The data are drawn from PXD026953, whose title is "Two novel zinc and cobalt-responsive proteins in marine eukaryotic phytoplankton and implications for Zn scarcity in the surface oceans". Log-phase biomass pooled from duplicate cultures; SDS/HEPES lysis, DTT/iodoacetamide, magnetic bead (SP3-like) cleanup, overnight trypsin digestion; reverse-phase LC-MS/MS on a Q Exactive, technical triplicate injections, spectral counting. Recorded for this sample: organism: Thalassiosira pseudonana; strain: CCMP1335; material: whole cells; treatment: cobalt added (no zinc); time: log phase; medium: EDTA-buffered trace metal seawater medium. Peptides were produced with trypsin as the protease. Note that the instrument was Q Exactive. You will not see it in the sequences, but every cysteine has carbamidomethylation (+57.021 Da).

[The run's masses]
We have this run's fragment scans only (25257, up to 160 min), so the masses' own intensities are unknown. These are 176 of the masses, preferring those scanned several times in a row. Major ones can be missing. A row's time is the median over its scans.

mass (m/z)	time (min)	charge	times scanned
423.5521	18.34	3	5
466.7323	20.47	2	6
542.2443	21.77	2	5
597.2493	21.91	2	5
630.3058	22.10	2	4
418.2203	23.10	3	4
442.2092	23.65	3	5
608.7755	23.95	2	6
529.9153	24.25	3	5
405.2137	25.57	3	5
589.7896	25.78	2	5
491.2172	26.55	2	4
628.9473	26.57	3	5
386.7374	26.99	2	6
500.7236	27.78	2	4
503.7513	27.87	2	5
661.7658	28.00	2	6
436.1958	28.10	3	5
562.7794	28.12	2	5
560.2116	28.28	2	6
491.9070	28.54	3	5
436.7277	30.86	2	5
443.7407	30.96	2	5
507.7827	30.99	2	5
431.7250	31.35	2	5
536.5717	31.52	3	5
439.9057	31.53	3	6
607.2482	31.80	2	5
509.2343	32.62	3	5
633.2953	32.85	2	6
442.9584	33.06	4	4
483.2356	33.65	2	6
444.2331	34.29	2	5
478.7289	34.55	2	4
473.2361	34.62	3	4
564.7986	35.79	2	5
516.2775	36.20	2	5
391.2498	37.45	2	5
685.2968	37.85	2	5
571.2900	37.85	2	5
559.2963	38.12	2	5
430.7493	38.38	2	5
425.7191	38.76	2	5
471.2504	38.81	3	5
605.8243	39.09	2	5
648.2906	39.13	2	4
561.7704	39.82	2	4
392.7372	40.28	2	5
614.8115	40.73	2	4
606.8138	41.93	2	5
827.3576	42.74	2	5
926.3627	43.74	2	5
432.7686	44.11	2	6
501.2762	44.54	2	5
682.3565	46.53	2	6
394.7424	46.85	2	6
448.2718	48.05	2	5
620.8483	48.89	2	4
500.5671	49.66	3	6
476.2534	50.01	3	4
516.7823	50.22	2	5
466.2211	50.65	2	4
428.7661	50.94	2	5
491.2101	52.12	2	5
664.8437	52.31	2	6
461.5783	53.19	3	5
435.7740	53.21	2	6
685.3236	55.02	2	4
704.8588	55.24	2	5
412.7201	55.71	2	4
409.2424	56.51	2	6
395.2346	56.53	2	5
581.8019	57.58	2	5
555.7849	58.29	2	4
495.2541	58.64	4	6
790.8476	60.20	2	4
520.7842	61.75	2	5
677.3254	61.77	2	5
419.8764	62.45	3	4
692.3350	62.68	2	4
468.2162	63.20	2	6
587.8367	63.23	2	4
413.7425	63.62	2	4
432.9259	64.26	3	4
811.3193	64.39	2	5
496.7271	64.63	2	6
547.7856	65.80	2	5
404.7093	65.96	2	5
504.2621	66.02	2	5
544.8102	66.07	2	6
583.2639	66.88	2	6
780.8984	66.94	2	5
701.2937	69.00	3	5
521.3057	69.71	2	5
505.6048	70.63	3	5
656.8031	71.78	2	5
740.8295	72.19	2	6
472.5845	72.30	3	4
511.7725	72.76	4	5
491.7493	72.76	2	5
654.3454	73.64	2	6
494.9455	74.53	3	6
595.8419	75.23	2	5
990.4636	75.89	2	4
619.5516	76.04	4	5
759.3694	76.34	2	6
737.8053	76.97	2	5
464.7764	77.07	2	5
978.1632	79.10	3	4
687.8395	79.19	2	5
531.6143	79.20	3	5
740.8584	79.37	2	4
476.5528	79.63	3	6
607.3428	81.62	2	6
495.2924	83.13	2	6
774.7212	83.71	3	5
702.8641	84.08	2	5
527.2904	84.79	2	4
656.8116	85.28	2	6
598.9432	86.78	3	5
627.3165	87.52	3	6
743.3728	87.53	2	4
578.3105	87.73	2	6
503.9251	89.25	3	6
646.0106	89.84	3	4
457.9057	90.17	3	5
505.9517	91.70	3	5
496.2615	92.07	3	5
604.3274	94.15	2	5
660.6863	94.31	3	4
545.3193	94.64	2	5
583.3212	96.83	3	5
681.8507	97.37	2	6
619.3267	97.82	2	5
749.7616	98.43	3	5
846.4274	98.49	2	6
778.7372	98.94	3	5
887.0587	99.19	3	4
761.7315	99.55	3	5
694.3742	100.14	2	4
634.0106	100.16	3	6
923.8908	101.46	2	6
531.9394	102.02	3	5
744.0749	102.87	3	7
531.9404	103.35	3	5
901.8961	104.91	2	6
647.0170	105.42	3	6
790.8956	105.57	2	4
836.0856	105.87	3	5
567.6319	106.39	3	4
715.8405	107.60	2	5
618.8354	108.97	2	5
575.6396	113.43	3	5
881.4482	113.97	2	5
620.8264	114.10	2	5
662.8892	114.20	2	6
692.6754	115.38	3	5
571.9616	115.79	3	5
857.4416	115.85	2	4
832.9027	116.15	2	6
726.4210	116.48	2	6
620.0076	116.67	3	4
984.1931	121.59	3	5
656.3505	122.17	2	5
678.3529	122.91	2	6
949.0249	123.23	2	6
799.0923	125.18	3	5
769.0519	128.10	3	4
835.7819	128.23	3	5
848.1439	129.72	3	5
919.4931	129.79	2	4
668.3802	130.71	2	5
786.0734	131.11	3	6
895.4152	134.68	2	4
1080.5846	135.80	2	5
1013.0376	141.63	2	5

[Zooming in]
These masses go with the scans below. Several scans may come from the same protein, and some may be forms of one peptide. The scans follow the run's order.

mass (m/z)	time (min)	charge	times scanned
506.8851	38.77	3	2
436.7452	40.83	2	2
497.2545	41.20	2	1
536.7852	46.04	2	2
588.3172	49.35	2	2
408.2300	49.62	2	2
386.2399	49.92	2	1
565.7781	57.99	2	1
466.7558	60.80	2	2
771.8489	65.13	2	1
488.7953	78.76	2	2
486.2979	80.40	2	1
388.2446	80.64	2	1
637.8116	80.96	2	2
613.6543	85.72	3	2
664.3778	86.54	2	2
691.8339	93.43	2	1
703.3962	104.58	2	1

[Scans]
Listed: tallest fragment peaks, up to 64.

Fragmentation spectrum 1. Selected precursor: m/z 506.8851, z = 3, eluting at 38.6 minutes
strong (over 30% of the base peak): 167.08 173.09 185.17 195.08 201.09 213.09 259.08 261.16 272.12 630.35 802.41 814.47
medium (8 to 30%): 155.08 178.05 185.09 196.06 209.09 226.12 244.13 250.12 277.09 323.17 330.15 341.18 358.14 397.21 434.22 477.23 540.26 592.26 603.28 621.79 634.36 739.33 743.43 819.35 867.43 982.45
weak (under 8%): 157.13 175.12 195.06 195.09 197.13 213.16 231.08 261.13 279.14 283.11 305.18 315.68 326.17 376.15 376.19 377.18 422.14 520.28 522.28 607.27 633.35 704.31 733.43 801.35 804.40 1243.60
Peptide matches:
  EM(+15.99)YPDKFDTDNK (confident, 99%)
From: Mitochondrial carrier protein (THAPSDRAFT_25808, B8CG34, Thalassiosira pseudonana)
Fragment annotation:
- b2-CH4SO, 213.09
- y2-NH3, 244.13
- b2-H2O, 259.08
- y2, 261.16
- b2, 277.09
- int(PDK), 341.18
- y3, 376.19
- b3-H2O, 422.14
- y4, 477.23
- y9++, 540.26
- y5, 592.26
- int(PDKFD), 603.28
- y10++, 621.79
- y6, 739.33
- y7, 867.43
- y8, 982.45

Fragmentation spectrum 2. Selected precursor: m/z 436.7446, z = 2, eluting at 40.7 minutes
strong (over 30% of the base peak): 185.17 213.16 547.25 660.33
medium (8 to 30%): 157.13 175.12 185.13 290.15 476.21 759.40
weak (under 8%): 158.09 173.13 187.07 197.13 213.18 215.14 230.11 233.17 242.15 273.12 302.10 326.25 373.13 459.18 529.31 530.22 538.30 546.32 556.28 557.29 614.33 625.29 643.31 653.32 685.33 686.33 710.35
Peptide matches:
  LVLAGEDR (confident, 99%)
From: Mitochondrial carrier protein (THAPSDRAFT_25808, B8CG34, Thalassiosira pseudonana)
Fragment annotation:
- int(LA-CO), 157.13
- y1-NH3, 158.09
- y1, 175.12
- int(LA), 185.13
- a2, 185.17
- int(GE), 187.07
- b2, 213.16
- int(LAG), 242.15
- y2-NH3, 273.12
- y2, 290.15
- int(GED), 302.10
- b3, 326.25
- int(AGED), 373.13
- y4-NH3, 459.18
- y4, 476.21
- y5-NH3, 530.22
- y5, 547.25
- y6-NH3, 643.31
- y6, 660.33
- y7, 759.40

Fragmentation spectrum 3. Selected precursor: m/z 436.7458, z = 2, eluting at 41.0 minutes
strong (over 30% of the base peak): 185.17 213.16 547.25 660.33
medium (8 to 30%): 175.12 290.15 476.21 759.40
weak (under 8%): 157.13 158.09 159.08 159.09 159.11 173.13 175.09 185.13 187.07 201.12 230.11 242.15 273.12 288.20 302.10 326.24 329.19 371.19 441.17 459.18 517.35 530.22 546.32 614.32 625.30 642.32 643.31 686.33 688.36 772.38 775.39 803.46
The same precursor as scan 2 and at about the same time. Shared peaks include that scan's b2, b3, y1, y2, y4, y5, y6 and y7.
Peptide matches:
  LVLAGEDR (confident, 99%)
From: Mitochondrial carrier protein (THAPSDRAFT_25808, B8CG34, Thalassiosira pseudonana)
Fragment annotation:
- int(LA-CO), 157.13
- y1-NH3, 158.09
- int(GE-CO), 159.08
- y1, 175.12
- int(LA), 185.13
- a2, 185.17
- int(GE), 187.07
- b2, 213.16
- int(LAG), 242.15
- y2-NH3, 273.12
- y2, 290.15
- int(GED), 302.10
- b3, 326.24
- int(LAGE), 371.19
- y4-NH3, 459.18
- y4, 476.21
- y5-NH3, 530.22
- y5, 547.25
- y6-H2O, 642.32
- y6, 660.33
- y7, 759.40

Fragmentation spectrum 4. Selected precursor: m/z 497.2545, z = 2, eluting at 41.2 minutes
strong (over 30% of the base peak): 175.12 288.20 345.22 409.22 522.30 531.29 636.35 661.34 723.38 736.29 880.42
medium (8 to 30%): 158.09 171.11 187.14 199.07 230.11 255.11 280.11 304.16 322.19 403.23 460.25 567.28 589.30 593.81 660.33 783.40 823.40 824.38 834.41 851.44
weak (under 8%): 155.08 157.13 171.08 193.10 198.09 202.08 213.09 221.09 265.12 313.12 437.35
Peptide matches:
  LGYEQVER (confident, 99%)
From: AB hydrolase-1 domain-containing protein (THAPS_263321, B5YNZ7, Thalassiosira pseudonana)
Fragment annotation:
- y1-NH3, 158.09
- b2, 171.11
- y1, 175.12
- y2, 304.16
- y3, 403.23
- y4, 531.29
- y5, 660.33
- y6, 823.40
- y7, 880.42
Probably mixed in: GSQSNLSFR (2+, m/z 498.25): y2 322.19, y3 409.22, y4 522.30, y5 636.35, y6 723.38, y7 851.44

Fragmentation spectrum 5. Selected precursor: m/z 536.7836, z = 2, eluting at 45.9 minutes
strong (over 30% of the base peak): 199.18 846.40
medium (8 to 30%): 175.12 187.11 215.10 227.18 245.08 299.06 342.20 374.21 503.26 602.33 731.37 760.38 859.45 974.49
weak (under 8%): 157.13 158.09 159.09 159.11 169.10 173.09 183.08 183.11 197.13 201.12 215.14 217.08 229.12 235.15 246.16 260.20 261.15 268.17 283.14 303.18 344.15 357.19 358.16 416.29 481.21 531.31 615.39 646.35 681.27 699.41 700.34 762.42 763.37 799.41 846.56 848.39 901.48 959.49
Peptide matches:
  LIDEVEAGAR (confident, 99%)
From: AB hydrolase-1 domain-containing protein (THAPS_263321, B5YNZ7, Thalassiosira pseudonana)
Fragment annotation:
- y1-NH3, 158.09
- y1, 175.12
- a2, 199.18
- int(ID-CO), 201.12
- int(DE-CO), 217.08
- b2, 227.18
- int(ID), 229.12
- int(DE), 245.08
- y2, 246.16
- y3, 303.18
- b3, 342.20
- int(DEV), 344.15
- y4-NH3, 357.19
- int(IDE), 358.16
- y4, 374.21
- y5, 503.26
- y6, 602.33
- y7, 731.37
- y8, 846.40
- y9, 959.49

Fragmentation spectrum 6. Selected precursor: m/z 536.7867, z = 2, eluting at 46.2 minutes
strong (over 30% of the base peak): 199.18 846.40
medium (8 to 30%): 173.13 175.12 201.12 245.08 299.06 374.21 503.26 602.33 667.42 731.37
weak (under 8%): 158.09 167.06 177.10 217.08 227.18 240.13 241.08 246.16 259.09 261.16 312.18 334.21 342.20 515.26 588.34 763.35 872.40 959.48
The same precursor as scan 5 and at about the same time. Shared peaks include scan 5's y1, y2, y4, y5, y6, y7, y8 and y9.
Peptide matches:
  LIDEVEAGAR (confident, 99%)
From: AB hydrolase-1 domain-containing protein (THAPS_263321, B5YNZ7, Thalassiosira pseudonana)
Fragment annotation:
- y1-NH3, 158.09
- y1, 175.12
- a2, 199.18
- int(DE-CO), 217.08
- b2, 227.18
- int(DE), 245.08
- y2, 246.16
- b3, 342.20
- y4, 374.21
- y5, 503.26
- y6, 602.33
- y7, 731.37
- y8, 846.40
- y9, 959.48

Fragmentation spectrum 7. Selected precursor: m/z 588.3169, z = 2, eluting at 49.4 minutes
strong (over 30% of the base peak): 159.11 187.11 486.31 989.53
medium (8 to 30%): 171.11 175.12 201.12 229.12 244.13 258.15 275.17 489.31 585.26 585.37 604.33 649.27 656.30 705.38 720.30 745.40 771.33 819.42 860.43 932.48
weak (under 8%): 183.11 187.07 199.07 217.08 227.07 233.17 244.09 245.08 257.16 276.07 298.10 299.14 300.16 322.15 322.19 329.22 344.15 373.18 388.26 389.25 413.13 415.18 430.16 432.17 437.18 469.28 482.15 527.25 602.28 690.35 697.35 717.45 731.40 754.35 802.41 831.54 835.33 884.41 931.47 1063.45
Peptide matches:
  SVGLNTDTLQK (confident, 99%)
From: Uncharacterized protein (THAPSDRAFT_11760, B8CFH0, Thalassiosira pseudonana)
Fragment annotation:
- a2, 159.11
- int(GL), 171.11
- b2, 187.11
- int(TD-H2O), 199.07
- int(TD), 217.08
- b3, 244.13
- y2-H2O, 257.16
- y2, 275.17
- y3, 388.26
- int(NTDT), 432.17
- y4, 489.31
- y5, 604.33
- y6, 705.38
- y7, 819.42
- y9, 989.53
Probably mixed in: EDADCVPTLR (2+, m/z 588.27): y1 175.12, b2 245.08, y3 389.25, y4 486.31, y5 585.37, y6 745.40, y7 860.43, y8 931.47

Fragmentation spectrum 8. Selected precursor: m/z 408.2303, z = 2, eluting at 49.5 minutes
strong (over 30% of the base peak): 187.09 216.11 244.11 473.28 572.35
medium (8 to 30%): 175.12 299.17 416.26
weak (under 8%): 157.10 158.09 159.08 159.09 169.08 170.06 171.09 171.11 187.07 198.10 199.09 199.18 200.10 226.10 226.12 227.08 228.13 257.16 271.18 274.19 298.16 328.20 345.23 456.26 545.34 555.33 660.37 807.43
Peptide matches:
  GWVGAAVR (confident, 99%)
From: Mitochondrial carrier protein (THAPSDRAFT_25808, B8CG34, Thalassiosira pseudonana)
Fragment annotation:
- int(VG), 157.10
- y1-NH3, 158.09
- imm W, 159.09
- int(AV), 171.11
- y1, 175.12
- int(GAA), 200.10
- a2, 216.11
- b2-H2O, 226.10
- int(VGA), 228.13
- b2, 244.11
- y2-NH3, 257.16
- y2, 274.19
- int(VGAA), 299.17
- y3-NH3, 328.20
- y3, 345.23
- y4, 416.26
- y5-NH3, 456.26
- y5, 473.28
- y6-NH3, 555.33
- y6, 572.35

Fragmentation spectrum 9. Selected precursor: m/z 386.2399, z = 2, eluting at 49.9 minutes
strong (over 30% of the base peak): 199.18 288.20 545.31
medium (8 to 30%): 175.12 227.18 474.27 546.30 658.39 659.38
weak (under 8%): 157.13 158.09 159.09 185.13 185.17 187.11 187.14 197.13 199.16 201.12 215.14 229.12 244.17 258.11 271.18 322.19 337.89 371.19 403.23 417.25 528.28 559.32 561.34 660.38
Peptide matches:
  LLAADIR (tentative, 50%)
  LLAADLR (tentative, 50%)
From: Letm1 RBD domain-containing protein (THAPSDRAFT_32503, B8BVV1, Thalassiosira pseudonana)
Fragment annotation, taking the likeliest candidate:
- int(LA-CO), 157.13
- y1-NH3, 158.09
- y1, 175.12
- int(LA), 185.13
- a2, 199.18
- int(DI-CO), 201.12
- b2, 227.18
- int(DI), 229.12
- int(AAD), 258.11
- y2-NH3, 271.18
- y2, 288.20
- int(LAAD), 371.19
- y3, 403.23
- y4, 474.27
- y5-NH3, 528.28
- y5, 545.31
- y6, 658.39

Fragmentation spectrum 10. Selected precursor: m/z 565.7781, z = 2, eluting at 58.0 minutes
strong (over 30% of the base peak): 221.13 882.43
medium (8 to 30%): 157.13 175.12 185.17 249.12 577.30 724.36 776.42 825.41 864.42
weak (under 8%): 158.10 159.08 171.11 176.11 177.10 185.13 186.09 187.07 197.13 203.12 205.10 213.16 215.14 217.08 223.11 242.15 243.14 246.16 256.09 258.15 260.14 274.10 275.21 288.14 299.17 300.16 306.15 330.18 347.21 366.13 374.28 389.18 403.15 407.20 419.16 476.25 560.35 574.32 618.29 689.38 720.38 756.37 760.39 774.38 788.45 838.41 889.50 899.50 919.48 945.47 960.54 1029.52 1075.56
Peptide matches:
  TFGTFTETAR (confident, 99%)
From: Mitochondrial carrier protein (THAPSDRAFT_25808, B8CG34, Thalassiosira pseudonana)
Fragment annotation:
- y1-NH3, 158.10
- int(GT), 159.08
- y1, 175.12
- int(FG-CO), 177.10
- int(FG), 205.10
- a2, 221.13
- y2, 246.16
- b2, 249.12
- b3-H2O, 288.14
- b3, 306.15
- y3-NH3, 330.18
- y3, 347.21
- b4-H2O, 389.18
- y4, 476.25
- y5, 577.30
- y6, 724.36
- y7, 825.41
- y8-H2O, 864.42
- y8, 882.43
Probably mixed in: ALGESYDAISEADVKK (3+, m/z 565.95): b2 185.13, b3 242.15, y2 275.21, y3 374.28, y5 560.35, y6 689.38, y7 776.42, y8 889.50, y9 960.54

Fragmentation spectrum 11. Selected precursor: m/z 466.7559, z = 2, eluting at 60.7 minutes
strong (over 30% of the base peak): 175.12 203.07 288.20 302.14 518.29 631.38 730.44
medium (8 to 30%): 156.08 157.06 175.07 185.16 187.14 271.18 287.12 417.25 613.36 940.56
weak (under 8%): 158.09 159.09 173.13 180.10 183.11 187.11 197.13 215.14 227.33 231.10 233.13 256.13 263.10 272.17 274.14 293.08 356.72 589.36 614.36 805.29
Peptide matches:
  SDVLTEIR (confident, 99%)
From: Ion transport domain-containing protein (THAPSDRAFT_23036, B8C5D9, Thalassiosira pseudonana)
Fragment annotation:
- y1-NH3, 158.09
- a2, 175.07
- y1, 175.12
- int(LT-CO), 187.14
- int(LT-H2O), 197.13
- b2, 203.07
- int(LT), 215.14
- int(TE), 231.10
- y2-NH3, 271.18
- a3, 274.14
- y2, 288.20
- b3, 302.14
- y6-H2O++, 356.72
- y3, 417.25
- y4, 518.29
- y5-H2O, 613.36
- y5-NH3, 614.36
- y5, 631.38
- y6, 730.44

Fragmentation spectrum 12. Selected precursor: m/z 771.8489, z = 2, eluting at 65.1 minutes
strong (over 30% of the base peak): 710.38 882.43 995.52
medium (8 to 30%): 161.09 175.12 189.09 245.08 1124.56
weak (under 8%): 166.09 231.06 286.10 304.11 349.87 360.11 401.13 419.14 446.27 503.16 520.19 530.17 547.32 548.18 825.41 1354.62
Peptide matches:
  TSDDEIGDYTTGIR (confident, 99%)
From: Dihydroorotate dehydrogenase (quinone), mitochondrial (THAPSDRAFT_264316, B8CDH4, Thalassiosira pseudonana)
Fragment annotation:
- a2, 161.09
- y1, 175.12
- b2, 189.09
- int(DD), 231.06
- int(DE), 245.08
- b3-H2O, 286.10
- b3, 304.11
- int(DDE), 360.11
- b4-H2O, 401.13
- b4, 419.14
- y4, 446.27
- a5, 520.19
- b5-H2O, 530.17
- y5, 547.32
- b5, 548.18
- y6, 710.38
- y7, 825.41
- y8, 882.43
- y9, 995.52
- y10, 1124.56
- y12, 1354.62

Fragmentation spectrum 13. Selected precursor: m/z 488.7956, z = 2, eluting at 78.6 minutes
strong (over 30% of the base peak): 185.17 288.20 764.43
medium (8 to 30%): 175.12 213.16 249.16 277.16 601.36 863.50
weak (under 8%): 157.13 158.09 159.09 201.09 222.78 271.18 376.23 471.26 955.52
Peptide matches:
  LVYIAELR (confident, 99%)
From: Ion transport domain-containing protein (THAPSDRAFT_23036, B8C5D9, Thalassiosira pseudonana)
Fragment annotation:
- y1-NH3, 158.09
- y1, 175.12
- a2, 185.17
- int(AE), 201.09
- b2, 213.16
- int(YI-CO), 249.16
- y2-NH3, 271.18
- int(YI), 277.16
- y2, 288.20
- b3, 376.23
- y4-NH3, 471.26
- y5, 601.36
- y6, 764.43
- y7, 863.50

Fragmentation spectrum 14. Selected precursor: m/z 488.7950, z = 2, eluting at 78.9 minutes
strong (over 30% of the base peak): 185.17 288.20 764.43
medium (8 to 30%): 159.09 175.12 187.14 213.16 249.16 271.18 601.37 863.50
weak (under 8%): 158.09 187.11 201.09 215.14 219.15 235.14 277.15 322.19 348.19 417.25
Same precursor as scan 13 and at about the same time. Shared peaks include scan 13's b2, y1, y2, y5, y6 and y7.
Peptide matches:
  LVYIAELR (confident, 99%)
From: Ion transport domain-containing protein (THAPSDRAFT_23036, B8C5D9, Thalassiosira pseudonana)
Fragment annotation:
- y1-NH3, 158.09
- y1, 175.12
- a2, 185.17
- int(AE), 201.09
- b2, 213.16
- int(YI-CO), 249.16
- y2-NH3, 271.18
- int(YI), 277.15
- y2, 288.20
- int(YIA), 348.19
- y3, 417.25
- y5, 601.37
- y6, 764.43
- y7, 863.50

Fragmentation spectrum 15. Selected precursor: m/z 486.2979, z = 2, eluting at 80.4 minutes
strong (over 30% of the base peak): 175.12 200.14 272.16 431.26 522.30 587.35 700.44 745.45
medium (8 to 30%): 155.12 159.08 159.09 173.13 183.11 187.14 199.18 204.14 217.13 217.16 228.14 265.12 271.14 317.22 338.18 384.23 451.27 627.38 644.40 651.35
Peptide matches:
  TGILGVNLGK (fairly confident, 95%)
From: Dihydroorotate dehydrogenase (quinone), mitochondrial (THAPSDRAFT_264316, B8CDH4, Thalassiosira pseudonana)
Fragment annotation:
- b2, 159.08
- y2, 204.14
- int(GVN), 271.14
- b3, 272.16
- y3, 317.22
- int(LGVN), 384.23
- y4, 431.26
- y6, 587.35
- y7, 700.44

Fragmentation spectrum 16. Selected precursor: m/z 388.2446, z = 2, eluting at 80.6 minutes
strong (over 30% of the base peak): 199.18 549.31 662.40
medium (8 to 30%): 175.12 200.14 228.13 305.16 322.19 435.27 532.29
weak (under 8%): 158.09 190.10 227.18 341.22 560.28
Peptide matches:
  LLGGLFR (tentative, 50%)
  LLGGIFR (tentative, 50%)
From: DNA-directed RNA polymerase subunit beta (RPB21, B8C598, Thalassiosira pseudonana)
Fragment annotation, taking the likeliest candidate:
- y1-NH3, 158.09
- y1, 175.12
- a2, 199.18
- b2, 227.18
- int(LGG), 228.13
- y2-NH3, 305.16
- y2, 322.19
- b4, 341.22
- y3, 435.27
- y5-NH3, 532.29
- y5, 549.31
- y6, 662.40

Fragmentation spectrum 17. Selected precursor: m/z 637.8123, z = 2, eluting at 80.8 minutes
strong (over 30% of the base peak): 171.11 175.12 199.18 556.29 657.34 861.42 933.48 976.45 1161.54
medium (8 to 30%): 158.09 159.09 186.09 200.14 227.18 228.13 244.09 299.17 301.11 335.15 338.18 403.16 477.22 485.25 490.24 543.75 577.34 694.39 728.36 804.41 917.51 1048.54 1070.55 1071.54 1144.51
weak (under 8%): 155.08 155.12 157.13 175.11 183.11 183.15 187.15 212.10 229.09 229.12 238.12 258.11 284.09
Peptide matches:
  IGQDGFTAFYR (confident, 99%)
From: Mitochondrial carrier protein (THAPSDRAFT_25808, B8CG34, Thalassiosira pseudonana)
Fragment annotation:
- y1-NH3, 158.09
- b2, 171.11
- y1, 175.12
- int(GQ), 186.09
- int(QD), 244.09
- b3, 299.17
- int(GQD), 301.11
- y2, 338.18
- y3, 485.25
- y9-H2O++, 543.75
- y4, 556.29
- y5, 657.34
- y6, 804.41
- y7, 861.42
- y8, 976.45
- y10-NH3, 1144.51
- y10, 1161.54

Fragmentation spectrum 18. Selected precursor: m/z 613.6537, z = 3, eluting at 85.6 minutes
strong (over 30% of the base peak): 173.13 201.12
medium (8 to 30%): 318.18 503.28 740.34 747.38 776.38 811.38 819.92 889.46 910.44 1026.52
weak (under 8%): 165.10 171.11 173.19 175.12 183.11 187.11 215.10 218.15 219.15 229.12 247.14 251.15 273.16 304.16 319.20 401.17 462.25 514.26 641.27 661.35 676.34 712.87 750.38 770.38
Peptide matches:
  SIVDIDGIHLDGTPSTAK (confident, 99%)
From: Ion transport domain-containing protein (THAPSDRAFT_23036, B8C5D9, Thalassiosira pseudonana)
Fragment annotation:
- int(GI), 171.11
- a2, 173.13
- b2-H2O, 183.11
- int(VD-CO), 187.11
- b2, 201.12
- int(VD), 215.10
- y2, 218.15
- int(DI), 229.12
- int(IH), 251.15
- y3, 319.20
- int(DIDG), 401.17
- y5, 503.28
- y7, 661.35
- y14++, 712.87
- y15++, 770.38
- y8, 776.38
- y16++, 819.92
- y9, 889.46
- y10, 1026.52

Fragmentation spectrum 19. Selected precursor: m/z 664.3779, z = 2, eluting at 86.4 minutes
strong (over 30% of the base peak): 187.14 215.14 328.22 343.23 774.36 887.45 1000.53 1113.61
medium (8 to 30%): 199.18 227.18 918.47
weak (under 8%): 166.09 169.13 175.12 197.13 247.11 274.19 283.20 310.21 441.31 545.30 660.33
Peptide matches:
  TLLLLNDSDPVK (confident, 99%)
From: Ion transport domain-containing protein (THAPSDRAFT_23036, B8C5D9, Thalassiosira pseudonana)
Fragment annotation:
- a2, 187.14
- b2-H2O, 197.13
- int(LL-CO), 199.18
- b2, 215.14
- int(LL), 227.18
- b3-H2O, 310.21
- b3, 328.22
- y3, 343.23
- b4, 441.31
- y5, 545.30
- y6, 660.33
- y7, 774.36
- y8, 887.45
- y9, 1000.53
- y10, 1113.61

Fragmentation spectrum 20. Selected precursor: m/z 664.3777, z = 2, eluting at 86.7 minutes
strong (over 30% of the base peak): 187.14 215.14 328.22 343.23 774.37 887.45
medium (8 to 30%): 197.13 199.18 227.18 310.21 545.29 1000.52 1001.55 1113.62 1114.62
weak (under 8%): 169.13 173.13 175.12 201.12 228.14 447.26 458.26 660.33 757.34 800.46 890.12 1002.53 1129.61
The same precursor as scan 19 and at about the same time. Shared peaks include that scan's b3, y3, y5, y6, y7, y8, y9 and y10.
Peptide matches:
  TLLLLNDSDPVK (confident, 99%)
From: Ion transport domain-containing protein (THAPSDRAFT_23036, B8C5D9, Thalassiosira pseudonana)
Fragment annotation:
- a2, 187.14
- b2-H2O, 197.13
- int(LL-CO), 199.18
- b2, 215.14
- int(LL), 227.18
- int(LN), 228.14
- b3-H2O, 310.21
- b3, 328.22
- y3, 343.23
- y4, 458.26
- y5, 545.29
- y6, 660.33
- y7-NH3, 757.34
- y7, 774.37
- y8, 887.45
- y9, 1000.52
- y10, 1113.62
- y10 iso1, 1114.62

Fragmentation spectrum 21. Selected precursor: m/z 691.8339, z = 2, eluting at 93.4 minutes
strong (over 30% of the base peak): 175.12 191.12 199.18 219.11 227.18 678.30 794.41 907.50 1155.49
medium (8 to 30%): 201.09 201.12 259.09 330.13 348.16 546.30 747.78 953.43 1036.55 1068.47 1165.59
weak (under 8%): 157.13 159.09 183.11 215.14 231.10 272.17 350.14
Peptide matches:
  IISDFQGWMER via the M+1 peak (confident, 99%)
From: Ion transport domain-containing protein (THAPSDRAFT_23036, B8C5D9, Thalassiosira pseudonana)
Fragment annotation:
- imm W, 159.09
- y1, 175.12
- int(IS-H2O), 183.11
- a2, 199.18
- int(IS), 201.12
- b2, 227.18
- y5, 678.30
- y7, 953.43
- y8, 1068.47
- y9, 1155.49

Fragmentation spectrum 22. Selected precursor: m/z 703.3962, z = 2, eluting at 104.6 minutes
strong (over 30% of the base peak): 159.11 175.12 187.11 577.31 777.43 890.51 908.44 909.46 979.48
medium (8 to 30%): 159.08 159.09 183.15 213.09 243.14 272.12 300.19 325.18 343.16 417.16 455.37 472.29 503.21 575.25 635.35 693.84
Peptide matches:
  SVLTNLSLPSAFR via the M+1 peak (confident, 99%)
From: Ion transport domain-containing protein (THAPSDRAFT_23036, B8C5D9, Thalassiosira pseudonana)
Fragment annotation:
- int(SA), 159.08
- a2, 159.11
- y1, 175.12
- b2, 187.11
- b3, 300.19
- y5, 577.31
- y7, 777.43
- y8, 890.51

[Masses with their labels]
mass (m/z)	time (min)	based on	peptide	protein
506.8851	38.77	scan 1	EM(+15.99)YPDKFDTDNK	Mitochondrial carrier protein (B8CG34)
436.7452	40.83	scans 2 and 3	LVLAGEDR	Mitochondrial carrier protein (B8CG34)
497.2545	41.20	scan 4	LGYEQVER	AB hydrolase-1 domain-containing protein (B5YNZ7)
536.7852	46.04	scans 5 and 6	LIDEVEAGAR	AB hydrolase-1 domain-containing protein (B5YNZ7)
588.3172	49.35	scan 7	SVGLNTDTLQK	Uncharacterized protein (B8CFH0)
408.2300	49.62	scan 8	GWVGAAVR	Mitochondrial carrier protein (B8CG34)
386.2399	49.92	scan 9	LLAADIR (I or L uncertain)	Letm1 RBD domain-containing protein (B8BVV1)
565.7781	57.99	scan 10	TFGTFTETAR	Mitochondrial carrier protein (B8CG34)
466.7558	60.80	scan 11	SDVLTEIR	Ion transport domain-containing protein (B8C5D9)
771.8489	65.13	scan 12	TSDDEIGDYTTGIR	Dihydroorotate dehydrogenase (quinone), mitochondrial (B8CDH4)
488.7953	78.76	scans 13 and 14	LVYIAELR	Ion transport domain-containing protein (B8C5D9)
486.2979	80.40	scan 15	TGILGVNLGK	Dihydroorotate dehydrogenase (quinone), mitochondrial (B8CDH4)
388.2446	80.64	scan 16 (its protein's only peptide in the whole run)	LLGGLFR (I or L uncertain)	RPB21 (rests on one peptide)
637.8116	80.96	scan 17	IGQDGFTAFYR	Mitochondrial carrier protein (B8CG34)
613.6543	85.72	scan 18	SIVDIDGIHLDGTPSTAK	Ion transport domain-containing protein (B8C5D9)
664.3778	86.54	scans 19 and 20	TLLLLNDSDPVK	Ion transport domain-containing protein (B8C5D9)
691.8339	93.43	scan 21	IISDFQGWMER via the M+1 peak	Ion transport domain-containing protein (B8C5D9)
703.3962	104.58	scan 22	SVLTNLSLPSAFR via the M+1 peak	Ion transport domain-containing protein (B8C5D9)

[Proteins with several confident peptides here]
- Scans 1, 2, 3, 8, 10 and 17: 5 peptides of Mitochondrial carrier protein (THAPSDRAFT_25808, B8CG34, Thalassiosira pseudonana). These scans cover residues 76-83, 138-145, 166-177, 212-221 and 223-233 of its 256 residues.
- Scans 4, 5 and 6: 2 peptides of AB hydrolase-1 domain-containing protein (THAPS_263321, B5YNZ7, Thalassiosira pseudonana). These scans cover residues 242-251 and 373-380 of its 394 residues.
- Scans 11, 13, 14, 18, 19, 20, 21 and 22: 6 peptides of Ion transport domain-containing protein (THAPSDRAFT_23036, B8C5D9, Thalassiosira pseudonana). These scans cover residues 279-291, 480-491, 870-877, 989-1006, 1057-1064 and 1073-1083 of its 1091 residues.
- Scans 12 and 15: 2 peptides of Dihydroorotate dehydrogenase (quinone), mitochondrial (THAPSDRAFT_264316, B8CDH4, Thalassiosira pseudonana). These scans cover residues 143-152 and 155-168 of its 371 residues.